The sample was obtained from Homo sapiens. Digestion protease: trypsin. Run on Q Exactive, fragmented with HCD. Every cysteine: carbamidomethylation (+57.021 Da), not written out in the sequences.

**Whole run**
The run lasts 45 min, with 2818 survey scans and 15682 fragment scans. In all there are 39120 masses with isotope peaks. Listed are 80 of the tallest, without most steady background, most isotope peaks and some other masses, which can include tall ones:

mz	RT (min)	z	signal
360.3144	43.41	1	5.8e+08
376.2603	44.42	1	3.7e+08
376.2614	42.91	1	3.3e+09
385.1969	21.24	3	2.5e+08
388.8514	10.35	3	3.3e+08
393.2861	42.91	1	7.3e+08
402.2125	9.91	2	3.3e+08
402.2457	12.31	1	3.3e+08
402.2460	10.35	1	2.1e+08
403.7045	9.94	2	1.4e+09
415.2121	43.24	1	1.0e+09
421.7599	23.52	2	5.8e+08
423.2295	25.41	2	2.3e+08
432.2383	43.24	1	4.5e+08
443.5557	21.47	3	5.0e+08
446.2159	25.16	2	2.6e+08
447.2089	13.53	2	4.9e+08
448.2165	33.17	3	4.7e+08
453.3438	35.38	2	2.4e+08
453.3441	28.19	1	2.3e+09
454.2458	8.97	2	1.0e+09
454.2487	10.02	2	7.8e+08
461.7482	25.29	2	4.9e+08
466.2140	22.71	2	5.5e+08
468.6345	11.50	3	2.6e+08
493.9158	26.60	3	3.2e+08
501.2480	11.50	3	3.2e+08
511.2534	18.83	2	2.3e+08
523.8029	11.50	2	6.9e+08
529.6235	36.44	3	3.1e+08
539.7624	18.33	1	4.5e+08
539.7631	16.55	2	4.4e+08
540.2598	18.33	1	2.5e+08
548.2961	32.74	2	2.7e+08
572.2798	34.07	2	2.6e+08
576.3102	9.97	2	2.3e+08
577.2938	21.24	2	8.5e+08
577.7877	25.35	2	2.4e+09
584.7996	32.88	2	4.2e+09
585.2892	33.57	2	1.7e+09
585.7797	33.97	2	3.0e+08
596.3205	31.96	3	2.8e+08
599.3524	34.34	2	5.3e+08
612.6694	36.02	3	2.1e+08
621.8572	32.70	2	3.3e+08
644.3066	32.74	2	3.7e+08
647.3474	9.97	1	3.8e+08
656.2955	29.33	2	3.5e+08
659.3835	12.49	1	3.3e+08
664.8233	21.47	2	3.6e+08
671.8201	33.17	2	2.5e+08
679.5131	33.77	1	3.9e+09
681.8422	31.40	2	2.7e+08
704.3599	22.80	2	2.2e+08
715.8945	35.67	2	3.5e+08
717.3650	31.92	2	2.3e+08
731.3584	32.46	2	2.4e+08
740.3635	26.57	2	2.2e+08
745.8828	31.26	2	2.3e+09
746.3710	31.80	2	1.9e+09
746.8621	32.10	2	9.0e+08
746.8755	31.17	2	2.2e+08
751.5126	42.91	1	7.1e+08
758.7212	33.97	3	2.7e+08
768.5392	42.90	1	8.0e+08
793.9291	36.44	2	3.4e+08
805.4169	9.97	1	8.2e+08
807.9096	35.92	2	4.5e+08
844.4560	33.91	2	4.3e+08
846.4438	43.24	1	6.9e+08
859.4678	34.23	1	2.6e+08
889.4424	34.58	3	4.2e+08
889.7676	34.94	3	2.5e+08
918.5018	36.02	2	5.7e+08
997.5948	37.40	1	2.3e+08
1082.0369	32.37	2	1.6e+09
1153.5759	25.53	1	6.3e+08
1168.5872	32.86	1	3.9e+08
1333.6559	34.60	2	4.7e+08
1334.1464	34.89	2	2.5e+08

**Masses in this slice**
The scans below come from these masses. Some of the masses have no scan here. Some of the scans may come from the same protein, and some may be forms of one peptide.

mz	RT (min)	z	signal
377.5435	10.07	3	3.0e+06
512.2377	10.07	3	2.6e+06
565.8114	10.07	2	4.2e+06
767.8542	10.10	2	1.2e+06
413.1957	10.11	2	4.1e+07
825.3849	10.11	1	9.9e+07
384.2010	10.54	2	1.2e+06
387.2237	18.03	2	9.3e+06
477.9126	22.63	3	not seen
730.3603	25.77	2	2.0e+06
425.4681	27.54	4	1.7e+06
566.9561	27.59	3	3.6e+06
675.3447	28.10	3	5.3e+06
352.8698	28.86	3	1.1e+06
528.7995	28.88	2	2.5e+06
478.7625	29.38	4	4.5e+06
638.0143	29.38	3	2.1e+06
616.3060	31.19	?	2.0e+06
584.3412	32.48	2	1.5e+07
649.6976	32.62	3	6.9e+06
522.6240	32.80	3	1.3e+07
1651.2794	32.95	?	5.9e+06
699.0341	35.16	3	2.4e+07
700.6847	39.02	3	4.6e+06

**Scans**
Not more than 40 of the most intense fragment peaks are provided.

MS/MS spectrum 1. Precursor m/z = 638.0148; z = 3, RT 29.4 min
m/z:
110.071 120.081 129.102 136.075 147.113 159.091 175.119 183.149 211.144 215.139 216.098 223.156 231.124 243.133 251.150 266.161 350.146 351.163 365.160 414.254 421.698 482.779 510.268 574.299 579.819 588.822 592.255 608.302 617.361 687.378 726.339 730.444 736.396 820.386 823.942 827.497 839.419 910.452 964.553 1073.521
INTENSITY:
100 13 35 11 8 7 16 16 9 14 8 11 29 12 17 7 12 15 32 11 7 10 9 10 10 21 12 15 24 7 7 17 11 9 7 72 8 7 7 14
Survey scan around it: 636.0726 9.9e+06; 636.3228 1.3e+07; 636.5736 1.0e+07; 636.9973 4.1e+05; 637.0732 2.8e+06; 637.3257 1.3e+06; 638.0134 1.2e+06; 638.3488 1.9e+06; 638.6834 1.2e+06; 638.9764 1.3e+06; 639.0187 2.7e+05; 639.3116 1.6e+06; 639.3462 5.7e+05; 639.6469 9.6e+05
What it could be:
1. KHLEIN(deam)PDHPIVETLR (prob. 0.85)
2. anything else (prob. 0.15)
Source protein: Heat shock protein HSP 90-beta (HSP90AB1, P08238)
Ions assigned: 175.12 = y1 | 617.36 = y5 | 730.44 = y6 | 827.50 = y7 | 414.25 = y7^2+ | 964.55 = y8 | 482.78 = y8^2+ | 588.82 = y10^2+ | 823.94 = y14^2+ | 266.16 = b2 | 736.40 = b6 | 579.82 = y10-H2O^2+ | 183.15 = internal PI-CO | 211.14 = internal PI | 215.14 = internal TL | 223.16 = internal HL-CO | 243.13 = internal LE | 251.15 = internal HL | 350.15 = internal PDH | 110.07 = Imm-H

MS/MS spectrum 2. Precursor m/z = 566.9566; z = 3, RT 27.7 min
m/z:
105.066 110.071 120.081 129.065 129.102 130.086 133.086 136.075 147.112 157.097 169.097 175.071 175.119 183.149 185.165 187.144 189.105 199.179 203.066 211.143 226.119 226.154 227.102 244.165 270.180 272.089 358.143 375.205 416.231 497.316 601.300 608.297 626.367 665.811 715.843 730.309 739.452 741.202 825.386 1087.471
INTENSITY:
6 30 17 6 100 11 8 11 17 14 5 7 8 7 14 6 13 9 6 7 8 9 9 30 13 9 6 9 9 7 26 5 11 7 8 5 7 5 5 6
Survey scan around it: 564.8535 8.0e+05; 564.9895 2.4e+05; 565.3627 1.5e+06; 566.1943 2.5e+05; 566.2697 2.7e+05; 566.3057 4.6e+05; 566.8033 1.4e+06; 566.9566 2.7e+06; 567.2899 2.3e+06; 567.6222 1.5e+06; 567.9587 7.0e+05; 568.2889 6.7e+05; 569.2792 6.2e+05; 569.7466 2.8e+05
What it could be:
1. GVIVDKDFSHPQ(deam)MPK (prob. 0.98)
Source protein: T-complex protein 1 subunit epsilon (CCT5, P48643)
Ions assigned: 147.11 = y1 | 244.17 = y2 | 375.21 = y3 | 601.30 = y5 | 825.39 = y7 | 1087.47 = y9 | 608.30 = y10^2+ | 665.81 = y11^2+ | 157.10 = b2 | 270.18 = b3 | 130.09 = y1-NH3 | 226.15 = y2-H2O | 129.10 = a2 | 227.10 = internal PQ(deam) | 358.14 = internal PQ(deam)M | 110.07 = Imm-H | 120.08 = Imm-F

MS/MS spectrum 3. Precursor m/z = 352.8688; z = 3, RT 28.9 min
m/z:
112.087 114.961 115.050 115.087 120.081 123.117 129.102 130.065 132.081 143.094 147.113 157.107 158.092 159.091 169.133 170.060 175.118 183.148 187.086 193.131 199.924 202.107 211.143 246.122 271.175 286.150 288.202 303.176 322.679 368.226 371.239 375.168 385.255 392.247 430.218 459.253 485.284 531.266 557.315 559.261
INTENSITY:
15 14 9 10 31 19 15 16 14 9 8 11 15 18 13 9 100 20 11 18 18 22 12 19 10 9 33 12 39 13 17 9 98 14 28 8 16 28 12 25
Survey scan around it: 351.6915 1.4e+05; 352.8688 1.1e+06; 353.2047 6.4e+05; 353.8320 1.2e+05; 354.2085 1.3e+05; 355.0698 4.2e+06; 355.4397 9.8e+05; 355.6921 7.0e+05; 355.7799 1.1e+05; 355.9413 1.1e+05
What it could be:
1. SWRELPLR (prob. 0.99)
Source protein: Threonine--tRNA ligase 1, cytoplasmic (TARS1, P26639) (or a close relative)
Ions assigned: 175.12 = y1 | 288.20 = y2 | 385.26 = y3 | 193.13 = y3^2+ | 392.25 = y6^2+ | 485.28 = y7^2+ | 430.22 = b3 | 559.26 = b4 | 157.11 = y1-H2O | 158.09 = y1-NH3 | 271.18 = y2-NH3 | 368.23 = y3-NH3 | 246.12 = a2 | 531.27 = a4 | 183.15 = internal LP-CO | 211.14 = internal LP | 286.15 = internal RE | 112.09 = Imm-R-NH3 | 159.09 = Imm-W

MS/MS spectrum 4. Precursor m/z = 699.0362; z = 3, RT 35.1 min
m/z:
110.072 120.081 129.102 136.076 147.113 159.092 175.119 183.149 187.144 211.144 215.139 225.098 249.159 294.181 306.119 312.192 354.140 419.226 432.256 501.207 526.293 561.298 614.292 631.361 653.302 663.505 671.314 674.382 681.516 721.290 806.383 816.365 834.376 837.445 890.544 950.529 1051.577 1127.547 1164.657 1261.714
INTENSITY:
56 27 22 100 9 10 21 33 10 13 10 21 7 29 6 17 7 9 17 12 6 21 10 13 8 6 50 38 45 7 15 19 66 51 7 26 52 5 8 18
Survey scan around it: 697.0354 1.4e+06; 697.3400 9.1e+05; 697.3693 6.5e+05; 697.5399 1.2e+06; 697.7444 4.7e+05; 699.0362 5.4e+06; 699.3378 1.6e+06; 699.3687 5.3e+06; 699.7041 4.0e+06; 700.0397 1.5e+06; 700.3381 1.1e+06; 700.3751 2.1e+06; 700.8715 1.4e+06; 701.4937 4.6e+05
What it could be:
1. HSQ(deam)FIGYPITLYLEKER (prob. 0.75)
2. HSQ(deam)FLGYPITLYLEKER (prob. 0.25)
Leucine and isoleucine cannot be told apart here.
Source protein: Heat shock protein HSP 90-beta (HSP90AB1, P08238) (or a close relative)
Ions assigned (first sequence): 175.12 = y1 | 432.26 = y3 | 561.30 = y4 | 674.38 = y5 | 837.45 = y6 | 419.23 = y6^2+ | 950.53 = y7 | 1051.58 = y8 | 526.29 = y8^2+ | 1164.66 = y9 | 1261.71 = y10 | 631.36 = y10^2+ | 225.10 = b2 | 354.14 = b3 | 501.21 = b4 | 614.29 = b5 | 671.31 = b6 | 834.38 = b7 | 653.30 = b6-H2O | 816.37 = b7-H2O | 1127.55 = b10-H2O | 806.38 = a7 | 183.15 = internal PI-CO | 187.14 = internal IT-CO | 211.14 = internal PI | 215.14 = internal IT | 294.18 = internal PIT-H2O | 312.19 = internal PIT | 110.07 = Imm-H | 120.08 = Imm-F | 136.08 = Imm-Y

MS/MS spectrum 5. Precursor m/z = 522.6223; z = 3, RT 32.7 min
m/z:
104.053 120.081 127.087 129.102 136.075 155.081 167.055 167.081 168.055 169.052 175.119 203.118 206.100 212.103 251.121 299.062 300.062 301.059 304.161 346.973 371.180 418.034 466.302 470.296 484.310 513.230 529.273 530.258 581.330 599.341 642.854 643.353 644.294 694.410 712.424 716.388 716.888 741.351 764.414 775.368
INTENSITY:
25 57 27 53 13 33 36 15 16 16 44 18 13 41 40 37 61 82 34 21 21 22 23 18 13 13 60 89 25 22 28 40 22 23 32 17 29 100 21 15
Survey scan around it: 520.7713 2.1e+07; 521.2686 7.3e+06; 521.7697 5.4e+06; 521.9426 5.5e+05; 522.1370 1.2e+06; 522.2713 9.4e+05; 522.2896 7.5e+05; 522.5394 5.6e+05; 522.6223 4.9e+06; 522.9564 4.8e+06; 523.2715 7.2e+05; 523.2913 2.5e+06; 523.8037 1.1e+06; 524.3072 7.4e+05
What it could be:
1. ELKIDIIPNPQ(deam)ER (prob. 0.80)
2. ELKIDIIPN(deam)PQER (prob. 0.15)
Localization is not certain.
Source protein: Heat shock protein HSP 90-beta (HSP90AB1, P08238) (or a close relative)
Ions assigned (first sequence): 175.12 = y1 | 304.16 = y2 | 530.26 = y4 | 644.29 = y5 | 741.35 = y6 | 371.18 = y6^2+ | 484.31 = b4 | 599.34 = b5 | 712.42 = b6 | 513.23 = y4-NH3 | 466.30 = b4-H2O | 581.33 = b5-H2O | 694.41 = b6-H2O | 470.30 = internal LKID

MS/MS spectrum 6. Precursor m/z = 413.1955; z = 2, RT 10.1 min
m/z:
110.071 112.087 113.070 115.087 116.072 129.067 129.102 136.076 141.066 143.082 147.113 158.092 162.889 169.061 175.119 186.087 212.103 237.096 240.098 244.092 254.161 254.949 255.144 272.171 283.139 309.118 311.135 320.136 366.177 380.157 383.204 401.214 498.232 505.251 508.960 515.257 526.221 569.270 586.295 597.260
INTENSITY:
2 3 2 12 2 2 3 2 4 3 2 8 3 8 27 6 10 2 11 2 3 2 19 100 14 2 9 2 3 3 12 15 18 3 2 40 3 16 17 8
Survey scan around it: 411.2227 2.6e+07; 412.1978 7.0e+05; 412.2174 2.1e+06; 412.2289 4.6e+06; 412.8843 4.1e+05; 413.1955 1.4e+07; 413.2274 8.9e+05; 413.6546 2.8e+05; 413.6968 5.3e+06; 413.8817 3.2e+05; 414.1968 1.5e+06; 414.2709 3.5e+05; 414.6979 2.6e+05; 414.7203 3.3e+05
What it could be:
1. (pyro)-QGAANEPR (prob. 0.99)
Source protein: Tyrosyl-DNA phosphodiesterase 1 (TDP1, Q9NUW8)
Ions assigned: 175.12 = y1 | 272.17 = y2 | 401.21 = y3 | 515.26 = y4 | 586.30 = y5 | 169.06 = b2 | 240.10 = b3 | 311.14 = b4 | 158.09 = y1-NH3 | 254.16 = y2-H2O | 255.14 = y2-NH3 | 383.20 = y3-H2O | 498.23 = y4-NH3 | 569.27 = y5-NH3 | 141.07 = a2 | 212.10 = a3 | 283.14 = a4 | 115.09 = internal AA-CO | 129.07 = internal GA | 143.08 = internal AA | 186.09 = internal AN | 244.09 = internal NE | 112.09 = Imm-R-NH3

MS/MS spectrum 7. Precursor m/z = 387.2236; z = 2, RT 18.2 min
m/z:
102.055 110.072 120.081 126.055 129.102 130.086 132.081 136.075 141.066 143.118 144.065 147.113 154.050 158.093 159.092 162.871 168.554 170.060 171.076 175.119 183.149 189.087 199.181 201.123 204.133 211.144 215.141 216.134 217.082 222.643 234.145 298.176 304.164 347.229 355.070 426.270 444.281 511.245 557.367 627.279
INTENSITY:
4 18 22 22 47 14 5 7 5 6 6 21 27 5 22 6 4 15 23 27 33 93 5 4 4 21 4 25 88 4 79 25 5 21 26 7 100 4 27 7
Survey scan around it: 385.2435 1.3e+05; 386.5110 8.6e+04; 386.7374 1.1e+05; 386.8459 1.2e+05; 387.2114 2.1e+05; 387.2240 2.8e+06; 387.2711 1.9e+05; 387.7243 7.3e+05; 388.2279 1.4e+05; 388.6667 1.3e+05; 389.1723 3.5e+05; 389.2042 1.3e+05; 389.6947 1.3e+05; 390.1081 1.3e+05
What it could be:
1. SELPISK (prob. 0.35)
2. SELIPSK (prob. 0.20)
3. SEILPSK (prob. 0.20)
4. anything else (prob. 0.25)
Ions assigned (first sequence): 147.11 = y1 | 234.15 = y2 | 347.23 = y3 | 444.28 = y4 | 222.64 = y4^2+ | 557.37 = y5 | 217.08 = b2 | 129.10 = y1-H2O | 130.09 = y1-NH3 | 216.13 = y2-H2O | 426.27 = y4-H2O | 189.09 = a2 | 183.15 = internal LP-CO | 201.12 = internal IS | 211.14 = internal LP | 298.18 = internal PIS | 102.06 = Imm-E

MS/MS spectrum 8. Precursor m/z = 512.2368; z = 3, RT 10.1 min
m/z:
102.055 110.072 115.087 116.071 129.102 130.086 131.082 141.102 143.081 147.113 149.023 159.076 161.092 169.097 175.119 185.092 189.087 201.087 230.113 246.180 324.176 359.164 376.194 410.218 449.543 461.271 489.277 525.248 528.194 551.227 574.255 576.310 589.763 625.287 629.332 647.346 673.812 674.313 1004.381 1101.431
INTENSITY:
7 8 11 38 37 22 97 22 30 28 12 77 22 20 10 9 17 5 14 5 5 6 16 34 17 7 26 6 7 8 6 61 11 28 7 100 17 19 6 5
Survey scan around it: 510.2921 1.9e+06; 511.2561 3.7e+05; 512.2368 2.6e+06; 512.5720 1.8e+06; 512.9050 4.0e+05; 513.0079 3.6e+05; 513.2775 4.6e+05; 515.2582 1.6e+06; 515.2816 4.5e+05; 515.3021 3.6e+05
What it could be:
1. STPAEDDSRDSQVK (prob. 0.99)
Source protein: LIM domain and actin-binding protein 1 (LIMA1, Q9UHB6)
Ions assigned: 147.11 = y1 | 246.18 = y2 | 461.27 = y4 | 410.22 = y7^2+ | 525.25 = y9^2+ | 589.76 = y10^2+ | 625.29 = y11^2+ | 673.81 = y12^2+ | 449.54 = y12^3+ | 189.09 = b2 | 129.10 = y1-H2O | 130.09 = y1-NH3 | 161.09 = a2 | 359.16 = internal DSR | 528.19 = internal PAEDD | 102.06 = Imm-E | 674.31 = y12^2+ iso1

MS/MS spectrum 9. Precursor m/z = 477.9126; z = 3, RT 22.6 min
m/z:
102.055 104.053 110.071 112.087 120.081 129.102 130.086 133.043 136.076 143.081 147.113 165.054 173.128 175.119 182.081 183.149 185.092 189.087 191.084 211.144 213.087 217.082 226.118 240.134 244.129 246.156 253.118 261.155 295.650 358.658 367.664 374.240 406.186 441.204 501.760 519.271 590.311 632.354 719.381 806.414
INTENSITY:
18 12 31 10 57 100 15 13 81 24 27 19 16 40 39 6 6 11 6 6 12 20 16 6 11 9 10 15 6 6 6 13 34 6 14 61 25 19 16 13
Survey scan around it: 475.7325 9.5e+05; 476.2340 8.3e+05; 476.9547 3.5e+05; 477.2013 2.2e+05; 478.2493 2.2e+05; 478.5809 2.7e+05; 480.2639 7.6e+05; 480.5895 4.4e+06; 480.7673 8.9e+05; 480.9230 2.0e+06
What it could be:
1. PDKPSTSSLLCAR (prob. 0.99)
Source protein: Tyrosyl-DNA phosphodiesterase 1 (TDP1, Q9NUW8)
Ions assigned: 175.12 = y1 | 246.16 = y2 | 406.19 = y3 | 519.27 = y4 | 632.35 = y5 | 719.38 = y6 | 806.41 = y7 | 213.09 = b2 | 185.09 = a2 | 112.09 = Imm-R-NH3 | 133.04 = Imm-C(cam)

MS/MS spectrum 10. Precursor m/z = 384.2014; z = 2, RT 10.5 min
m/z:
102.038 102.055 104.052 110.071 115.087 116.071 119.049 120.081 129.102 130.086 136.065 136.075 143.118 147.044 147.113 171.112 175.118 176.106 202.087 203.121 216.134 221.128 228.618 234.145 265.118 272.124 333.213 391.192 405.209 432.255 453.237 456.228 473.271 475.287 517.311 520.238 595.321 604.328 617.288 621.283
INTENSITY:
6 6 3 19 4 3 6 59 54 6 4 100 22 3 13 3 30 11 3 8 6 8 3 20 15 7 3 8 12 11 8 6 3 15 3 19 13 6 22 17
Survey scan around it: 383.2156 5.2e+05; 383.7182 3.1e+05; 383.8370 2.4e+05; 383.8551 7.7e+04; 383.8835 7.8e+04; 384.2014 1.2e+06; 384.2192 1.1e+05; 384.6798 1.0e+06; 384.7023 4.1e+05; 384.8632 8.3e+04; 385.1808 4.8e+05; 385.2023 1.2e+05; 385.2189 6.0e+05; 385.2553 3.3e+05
What it could be:
1. YQ(deam)AAVSK (prob. 0.99)
Source protein: LIM domain and actin-binding protein 1 (LIMA1, Q9UHB6)
Ions assigned: 147.11 = y1 | 234.15 = y2 | 333.21 = y3 | 475.29 = y5 | 604.33 = y6 | 621.28 = b6 | 129.10 = y1-H2O | 130.09 = y1-NH3 | 216.13 = y2-H2O | 265.12 = a2 | 272.12 = internal Q(deam)AA | 136.08 = Imm-Y

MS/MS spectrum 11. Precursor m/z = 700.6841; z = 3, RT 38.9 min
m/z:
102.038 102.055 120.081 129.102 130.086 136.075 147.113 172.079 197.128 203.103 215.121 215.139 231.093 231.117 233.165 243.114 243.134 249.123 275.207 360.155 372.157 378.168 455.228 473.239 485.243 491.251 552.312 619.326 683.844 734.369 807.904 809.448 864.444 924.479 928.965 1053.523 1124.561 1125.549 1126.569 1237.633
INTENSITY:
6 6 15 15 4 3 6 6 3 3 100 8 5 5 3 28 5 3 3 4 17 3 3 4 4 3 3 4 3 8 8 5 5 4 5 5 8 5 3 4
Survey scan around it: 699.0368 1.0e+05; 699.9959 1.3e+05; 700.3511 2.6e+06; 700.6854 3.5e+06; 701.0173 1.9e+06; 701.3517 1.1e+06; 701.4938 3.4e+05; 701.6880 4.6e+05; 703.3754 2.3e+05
What it could be:
1. ETELELQMKLWM(ox)YNKK (prob. 0.25)
2. TTYLEFIQQNEERDGVR as its M+2 isotope (prob. 0.25)
3. anything else (prob. 0.50)
The fragments do not clearly separate these candidates.
Ions assigned (first sequence): 147.11 = y1 | 275.21 = y2 | 552.31 = y4 | 129.10 = y1-H2O | 130.09 = y1-NH3 | 491.25 = y7-NH3^2+ | 102.06 = a1 | 203.10 = a2 | 136.08 = Imm-Y

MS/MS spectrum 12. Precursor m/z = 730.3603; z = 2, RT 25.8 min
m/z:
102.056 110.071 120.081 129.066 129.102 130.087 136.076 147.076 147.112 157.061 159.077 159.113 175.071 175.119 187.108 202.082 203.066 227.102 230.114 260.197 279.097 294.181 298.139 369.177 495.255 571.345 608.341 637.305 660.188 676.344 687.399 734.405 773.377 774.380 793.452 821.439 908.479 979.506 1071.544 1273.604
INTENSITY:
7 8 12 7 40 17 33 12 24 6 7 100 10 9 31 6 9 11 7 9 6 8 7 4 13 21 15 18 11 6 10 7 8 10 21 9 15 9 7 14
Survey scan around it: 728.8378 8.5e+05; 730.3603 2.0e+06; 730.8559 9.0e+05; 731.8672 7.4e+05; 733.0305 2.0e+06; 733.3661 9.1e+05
What it could be:
1. SVSDYDGKLSNFK (prob. 0.99)
Source protein: Protein disulfide-isomerase (P4HB, P07237)
Ions assigned: 147.11 = y1 | 294.18 = y2 | 495.26 = y4 | 608.34 = y5 | 793.45 = y7 | 908.48 = y8 | 1071.54 = y9 | 1273.60 = y11 | 637.31 = y11^2+ | 187.11 = b2 | 129.10 = y1-H2O | 130.09 = y1-NH3 | 159.11 = a2 | 175.07 = internal SD-CO | 202.08 = internal SN | 203.07 = internal SD | 279.10 = internal DY | 120.08 = Imm-F | 136.08 = Imm-Y

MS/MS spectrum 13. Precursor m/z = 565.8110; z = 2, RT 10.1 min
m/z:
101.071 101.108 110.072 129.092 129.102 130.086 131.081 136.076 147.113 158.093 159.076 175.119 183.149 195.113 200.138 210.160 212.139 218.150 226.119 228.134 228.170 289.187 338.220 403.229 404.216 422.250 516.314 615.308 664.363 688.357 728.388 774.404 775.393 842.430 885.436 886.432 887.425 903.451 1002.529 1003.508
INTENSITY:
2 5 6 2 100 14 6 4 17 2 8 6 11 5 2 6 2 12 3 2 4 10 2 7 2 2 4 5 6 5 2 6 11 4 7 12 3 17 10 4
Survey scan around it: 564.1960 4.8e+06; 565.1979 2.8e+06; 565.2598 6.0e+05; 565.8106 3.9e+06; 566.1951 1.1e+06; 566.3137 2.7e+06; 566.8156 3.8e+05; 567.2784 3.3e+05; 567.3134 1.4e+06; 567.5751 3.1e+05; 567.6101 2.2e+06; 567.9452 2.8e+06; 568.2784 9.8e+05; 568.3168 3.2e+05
What it could be:
1. KVQSGN(deam)INAAK (prob. 0.98)
Source protein: T-complex protein 1 subunit gamma (CCT3, P49368)
Ions assigned: 147.11 = y1 | 218.15 = y2 | 289.19 = y3 | 403.23 = y4 | 516.31 = y5 | 688.36 = y7 | 775.39 = y8 | 903.45 = y9 | 1002.53 = y10 | 228.17 = b2 | 615.31 = b6 | 728.39 = b7 | 842.43 = b8 | 129.10 = y1-H2O | 130.09 = y1-NH3 | 200.14 = y2-H2O | 885.44 = y9-H2O | 886.43 = y9-NH3 | 210.16 = b2-H2O | 338.22 = b3-H2O | 101.11 = a1 | 228.13 = internal VQ | 101.07 = Imm-Q

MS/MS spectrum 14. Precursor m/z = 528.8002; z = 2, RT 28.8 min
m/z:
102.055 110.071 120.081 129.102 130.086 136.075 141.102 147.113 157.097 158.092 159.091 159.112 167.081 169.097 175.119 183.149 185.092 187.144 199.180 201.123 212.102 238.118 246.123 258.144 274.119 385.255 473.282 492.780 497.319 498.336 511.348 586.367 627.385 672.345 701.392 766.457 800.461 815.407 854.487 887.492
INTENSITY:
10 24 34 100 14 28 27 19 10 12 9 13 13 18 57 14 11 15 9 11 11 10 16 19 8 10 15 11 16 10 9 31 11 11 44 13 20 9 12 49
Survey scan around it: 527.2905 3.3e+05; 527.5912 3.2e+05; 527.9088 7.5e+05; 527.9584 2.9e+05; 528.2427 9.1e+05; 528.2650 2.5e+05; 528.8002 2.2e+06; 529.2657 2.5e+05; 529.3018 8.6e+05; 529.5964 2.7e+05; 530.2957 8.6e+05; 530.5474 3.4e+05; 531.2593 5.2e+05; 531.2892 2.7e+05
What it could be:
1. SWRELPLR (prob. 0.99)
Source protein: Threonine--tRNA ligase 1, cytoplasmic (TARS1, P26639) (or a close relative)
Ions assigned: 175.12 = y1 | 385.26 = y3 | 498.34 = y4 | 627.39 = y5 | 274.12 = b2 | 672.35 = b5 | 158.09 = y1-NH3 | 766.46 = y6-NH3 | 246.12 = a2 | 102.06 = Imm-E | 159.09 = Imm-W

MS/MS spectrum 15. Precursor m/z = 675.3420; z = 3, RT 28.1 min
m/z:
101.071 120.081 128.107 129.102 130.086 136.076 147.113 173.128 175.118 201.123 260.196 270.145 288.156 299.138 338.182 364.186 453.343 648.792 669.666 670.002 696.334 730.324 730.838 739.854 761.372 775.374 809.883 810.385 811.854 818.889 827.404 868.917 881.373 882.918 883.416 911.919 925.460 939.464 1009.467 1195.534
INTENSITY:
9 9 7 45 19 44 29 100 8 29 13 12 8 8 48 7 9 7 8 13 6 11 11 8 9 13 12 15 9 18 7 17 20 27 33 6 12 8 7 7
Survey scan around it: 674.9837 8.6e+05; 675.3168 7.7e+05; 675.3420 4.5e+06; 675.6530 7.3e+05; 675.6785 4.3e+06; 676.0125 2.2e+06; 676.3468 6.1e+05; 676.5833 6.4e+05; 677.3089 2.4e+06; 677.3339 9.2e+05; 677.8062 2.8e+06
What it could be:
1. NREELGFRPEYSASQLK (prob. 0.90)
Source protein: Poly [ADP-ribose] polymerase 1 (PARP1, P09874)
Ions assigned: 147.11 = y1 | 260.20 = y2 | 925.46 = y8 | 696.33 = b11^2+ | 739.85 = b12^2+ | 775.37 = b13^2+ | 818.89 = b14^2+ | 882.92 = b15^2+ | 939.46 = b16^2+ | 129.10 = y1-H2O | 130.09 = y1-NH3 | 809.88 = b14-H2O^2+ | 669.67 = prec-NH3^3+ | 101.07 = Imm-Q | 120.08 = Imm-F | 136.08 = Imm-Y | 670.00 = prec-NH3^3+ iso1 | 810.39 = b14-H2O^2+ iso1 | 883.42 = b15^2+ iso1

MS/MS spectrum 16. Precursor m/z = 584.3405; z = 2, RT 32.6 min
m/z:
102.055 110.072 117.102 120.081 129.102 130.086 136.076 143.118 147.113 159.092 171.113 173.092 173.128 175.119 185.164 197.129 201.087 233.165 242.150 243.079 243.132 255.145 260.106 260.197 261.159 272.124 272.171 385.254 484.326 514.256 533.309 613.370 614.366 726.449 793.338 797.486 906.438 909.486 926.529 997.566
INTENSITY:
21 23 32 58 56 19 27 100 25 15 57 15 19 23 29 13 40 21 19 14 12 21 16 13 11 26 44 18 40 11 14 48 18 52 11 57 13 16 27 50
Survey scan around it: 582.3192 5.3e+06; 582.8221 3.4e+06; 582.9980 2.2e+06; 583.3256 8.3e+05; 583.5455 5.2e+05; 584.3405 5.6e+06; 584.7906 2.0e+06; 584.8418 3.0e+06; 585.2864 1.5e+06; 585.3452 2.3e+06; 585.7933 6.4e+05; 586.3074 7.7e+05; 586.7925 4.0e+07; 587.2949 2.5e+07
What it could be:
1. AVAQ(deam)ALEVIPR (prob. 0.99)
Source protein: T-complex protein 1 subunit gamma (CCT3, P49368)
Ions assigned: 175.12 = y1 | 272.17 = y2 | 385.25 = y3 | 484.33 = y4 | 613.37 = y5 | 726.45 = y6 | 797.49 = y7 | 926.53 = y8 | 997.57 = y9 | 171.11 = b2 | 242.15 = b3 | 255.15 = y2-NH3 | 143.12 = a2 | 173.09 = internal AQ(deam)-CO | 201.09 = internal AQ(deam) | 243.13 = internal LE | 272.12 = internal AQ(deam)A | 102.06 = Imm-E

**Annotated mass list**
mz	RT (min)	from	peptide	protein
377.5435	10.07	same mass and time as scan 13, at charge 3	KVQSGN(deam)INAAK	CCT3
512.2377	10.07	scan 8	STPAEDDSRDSQVK	LIMA1
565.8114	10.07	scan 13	KVQSGN(deam)INAAK	CCT3
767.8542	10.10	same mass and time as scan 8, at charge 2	STPAEDDSRDSQVK	LIMA1
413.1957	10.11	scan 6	(pyro)-QGAANEPR	TDP1
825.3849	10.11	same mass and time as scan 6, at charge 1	(pyro)-QGAANEPR	TDP1
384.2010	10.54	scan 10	YQ(deam)AAVSK	LIMA1
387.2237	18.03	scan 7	SELPISK (only a guess)	-
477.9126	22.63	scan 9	PDKPSTSSLLCAR	TDP1
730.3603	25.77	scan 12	SVSDYDGKLSNFK	P4HB
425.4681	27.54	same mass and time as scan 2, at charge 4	GVIVDKDFSHPQ(deam)MPK	CCT5
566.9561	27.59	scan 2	GVIVDKDFSHPQ(deam)MPK	CCT5
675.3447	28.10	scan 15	NREELGFRPEYSASQLK	PARP1
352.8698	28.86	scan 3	SWRELPLR	TARS1 (or a close relative)
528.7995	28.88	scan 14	SWRELPLR	TARS1 (or a close relative)
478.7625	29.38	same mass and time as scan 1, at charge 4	KHLEIN(deam)PDHPIVETLR	HSP90AB1
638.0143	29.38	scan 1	KHLEIN(deam)PDHPIVETLR	HSP90AB1
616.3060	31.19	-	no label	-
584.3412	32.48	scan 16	AVAQ(deam)ALEVIPR	CCT3
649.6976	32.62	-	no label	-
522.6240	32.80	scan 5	ELKIDIIPNPQ(deam)ER (site uncertain)	HSP90AB1 (or a close relative)
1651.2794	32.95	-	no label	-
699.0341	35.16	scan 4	HSQ(deam)FIGYPITLYLEKER (I or L uncertain)	HSP90AB1 (or a close relative)
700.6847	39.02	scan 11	ETELELQMKLWM(ox)YNKK (only a guess)	-

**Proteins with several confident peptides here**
- Scans 1, 4 and 5: 3 peptides of Heat shock protein HSP 90-beta (HSP90AB1, P08238). These scans cover residues 70-82, 205-221 and 624-639 of its 724 residues. 2 of the peptides could also come from a close relative.
- Scans 6 and 9: 2 peptides of Tyrosyl-DNA phosphodiesterase 1 (TDP1, Q9NUW8). These scans cover residues 25-45 of its 608 residues.
- Scans 8 and 10: 2 peptides of LIM domain and actin-binding protein 1 (LIMA1, Q9UHB6). These scans cover residues 274-280 and 336-349 of its 759 residues.
- Scans 13 and 16: 2 peptides of T-complex protein 1 subunit gamma (CCT3, P49368). These scans cover residues 21-31 and 439-449 of its 545 residues.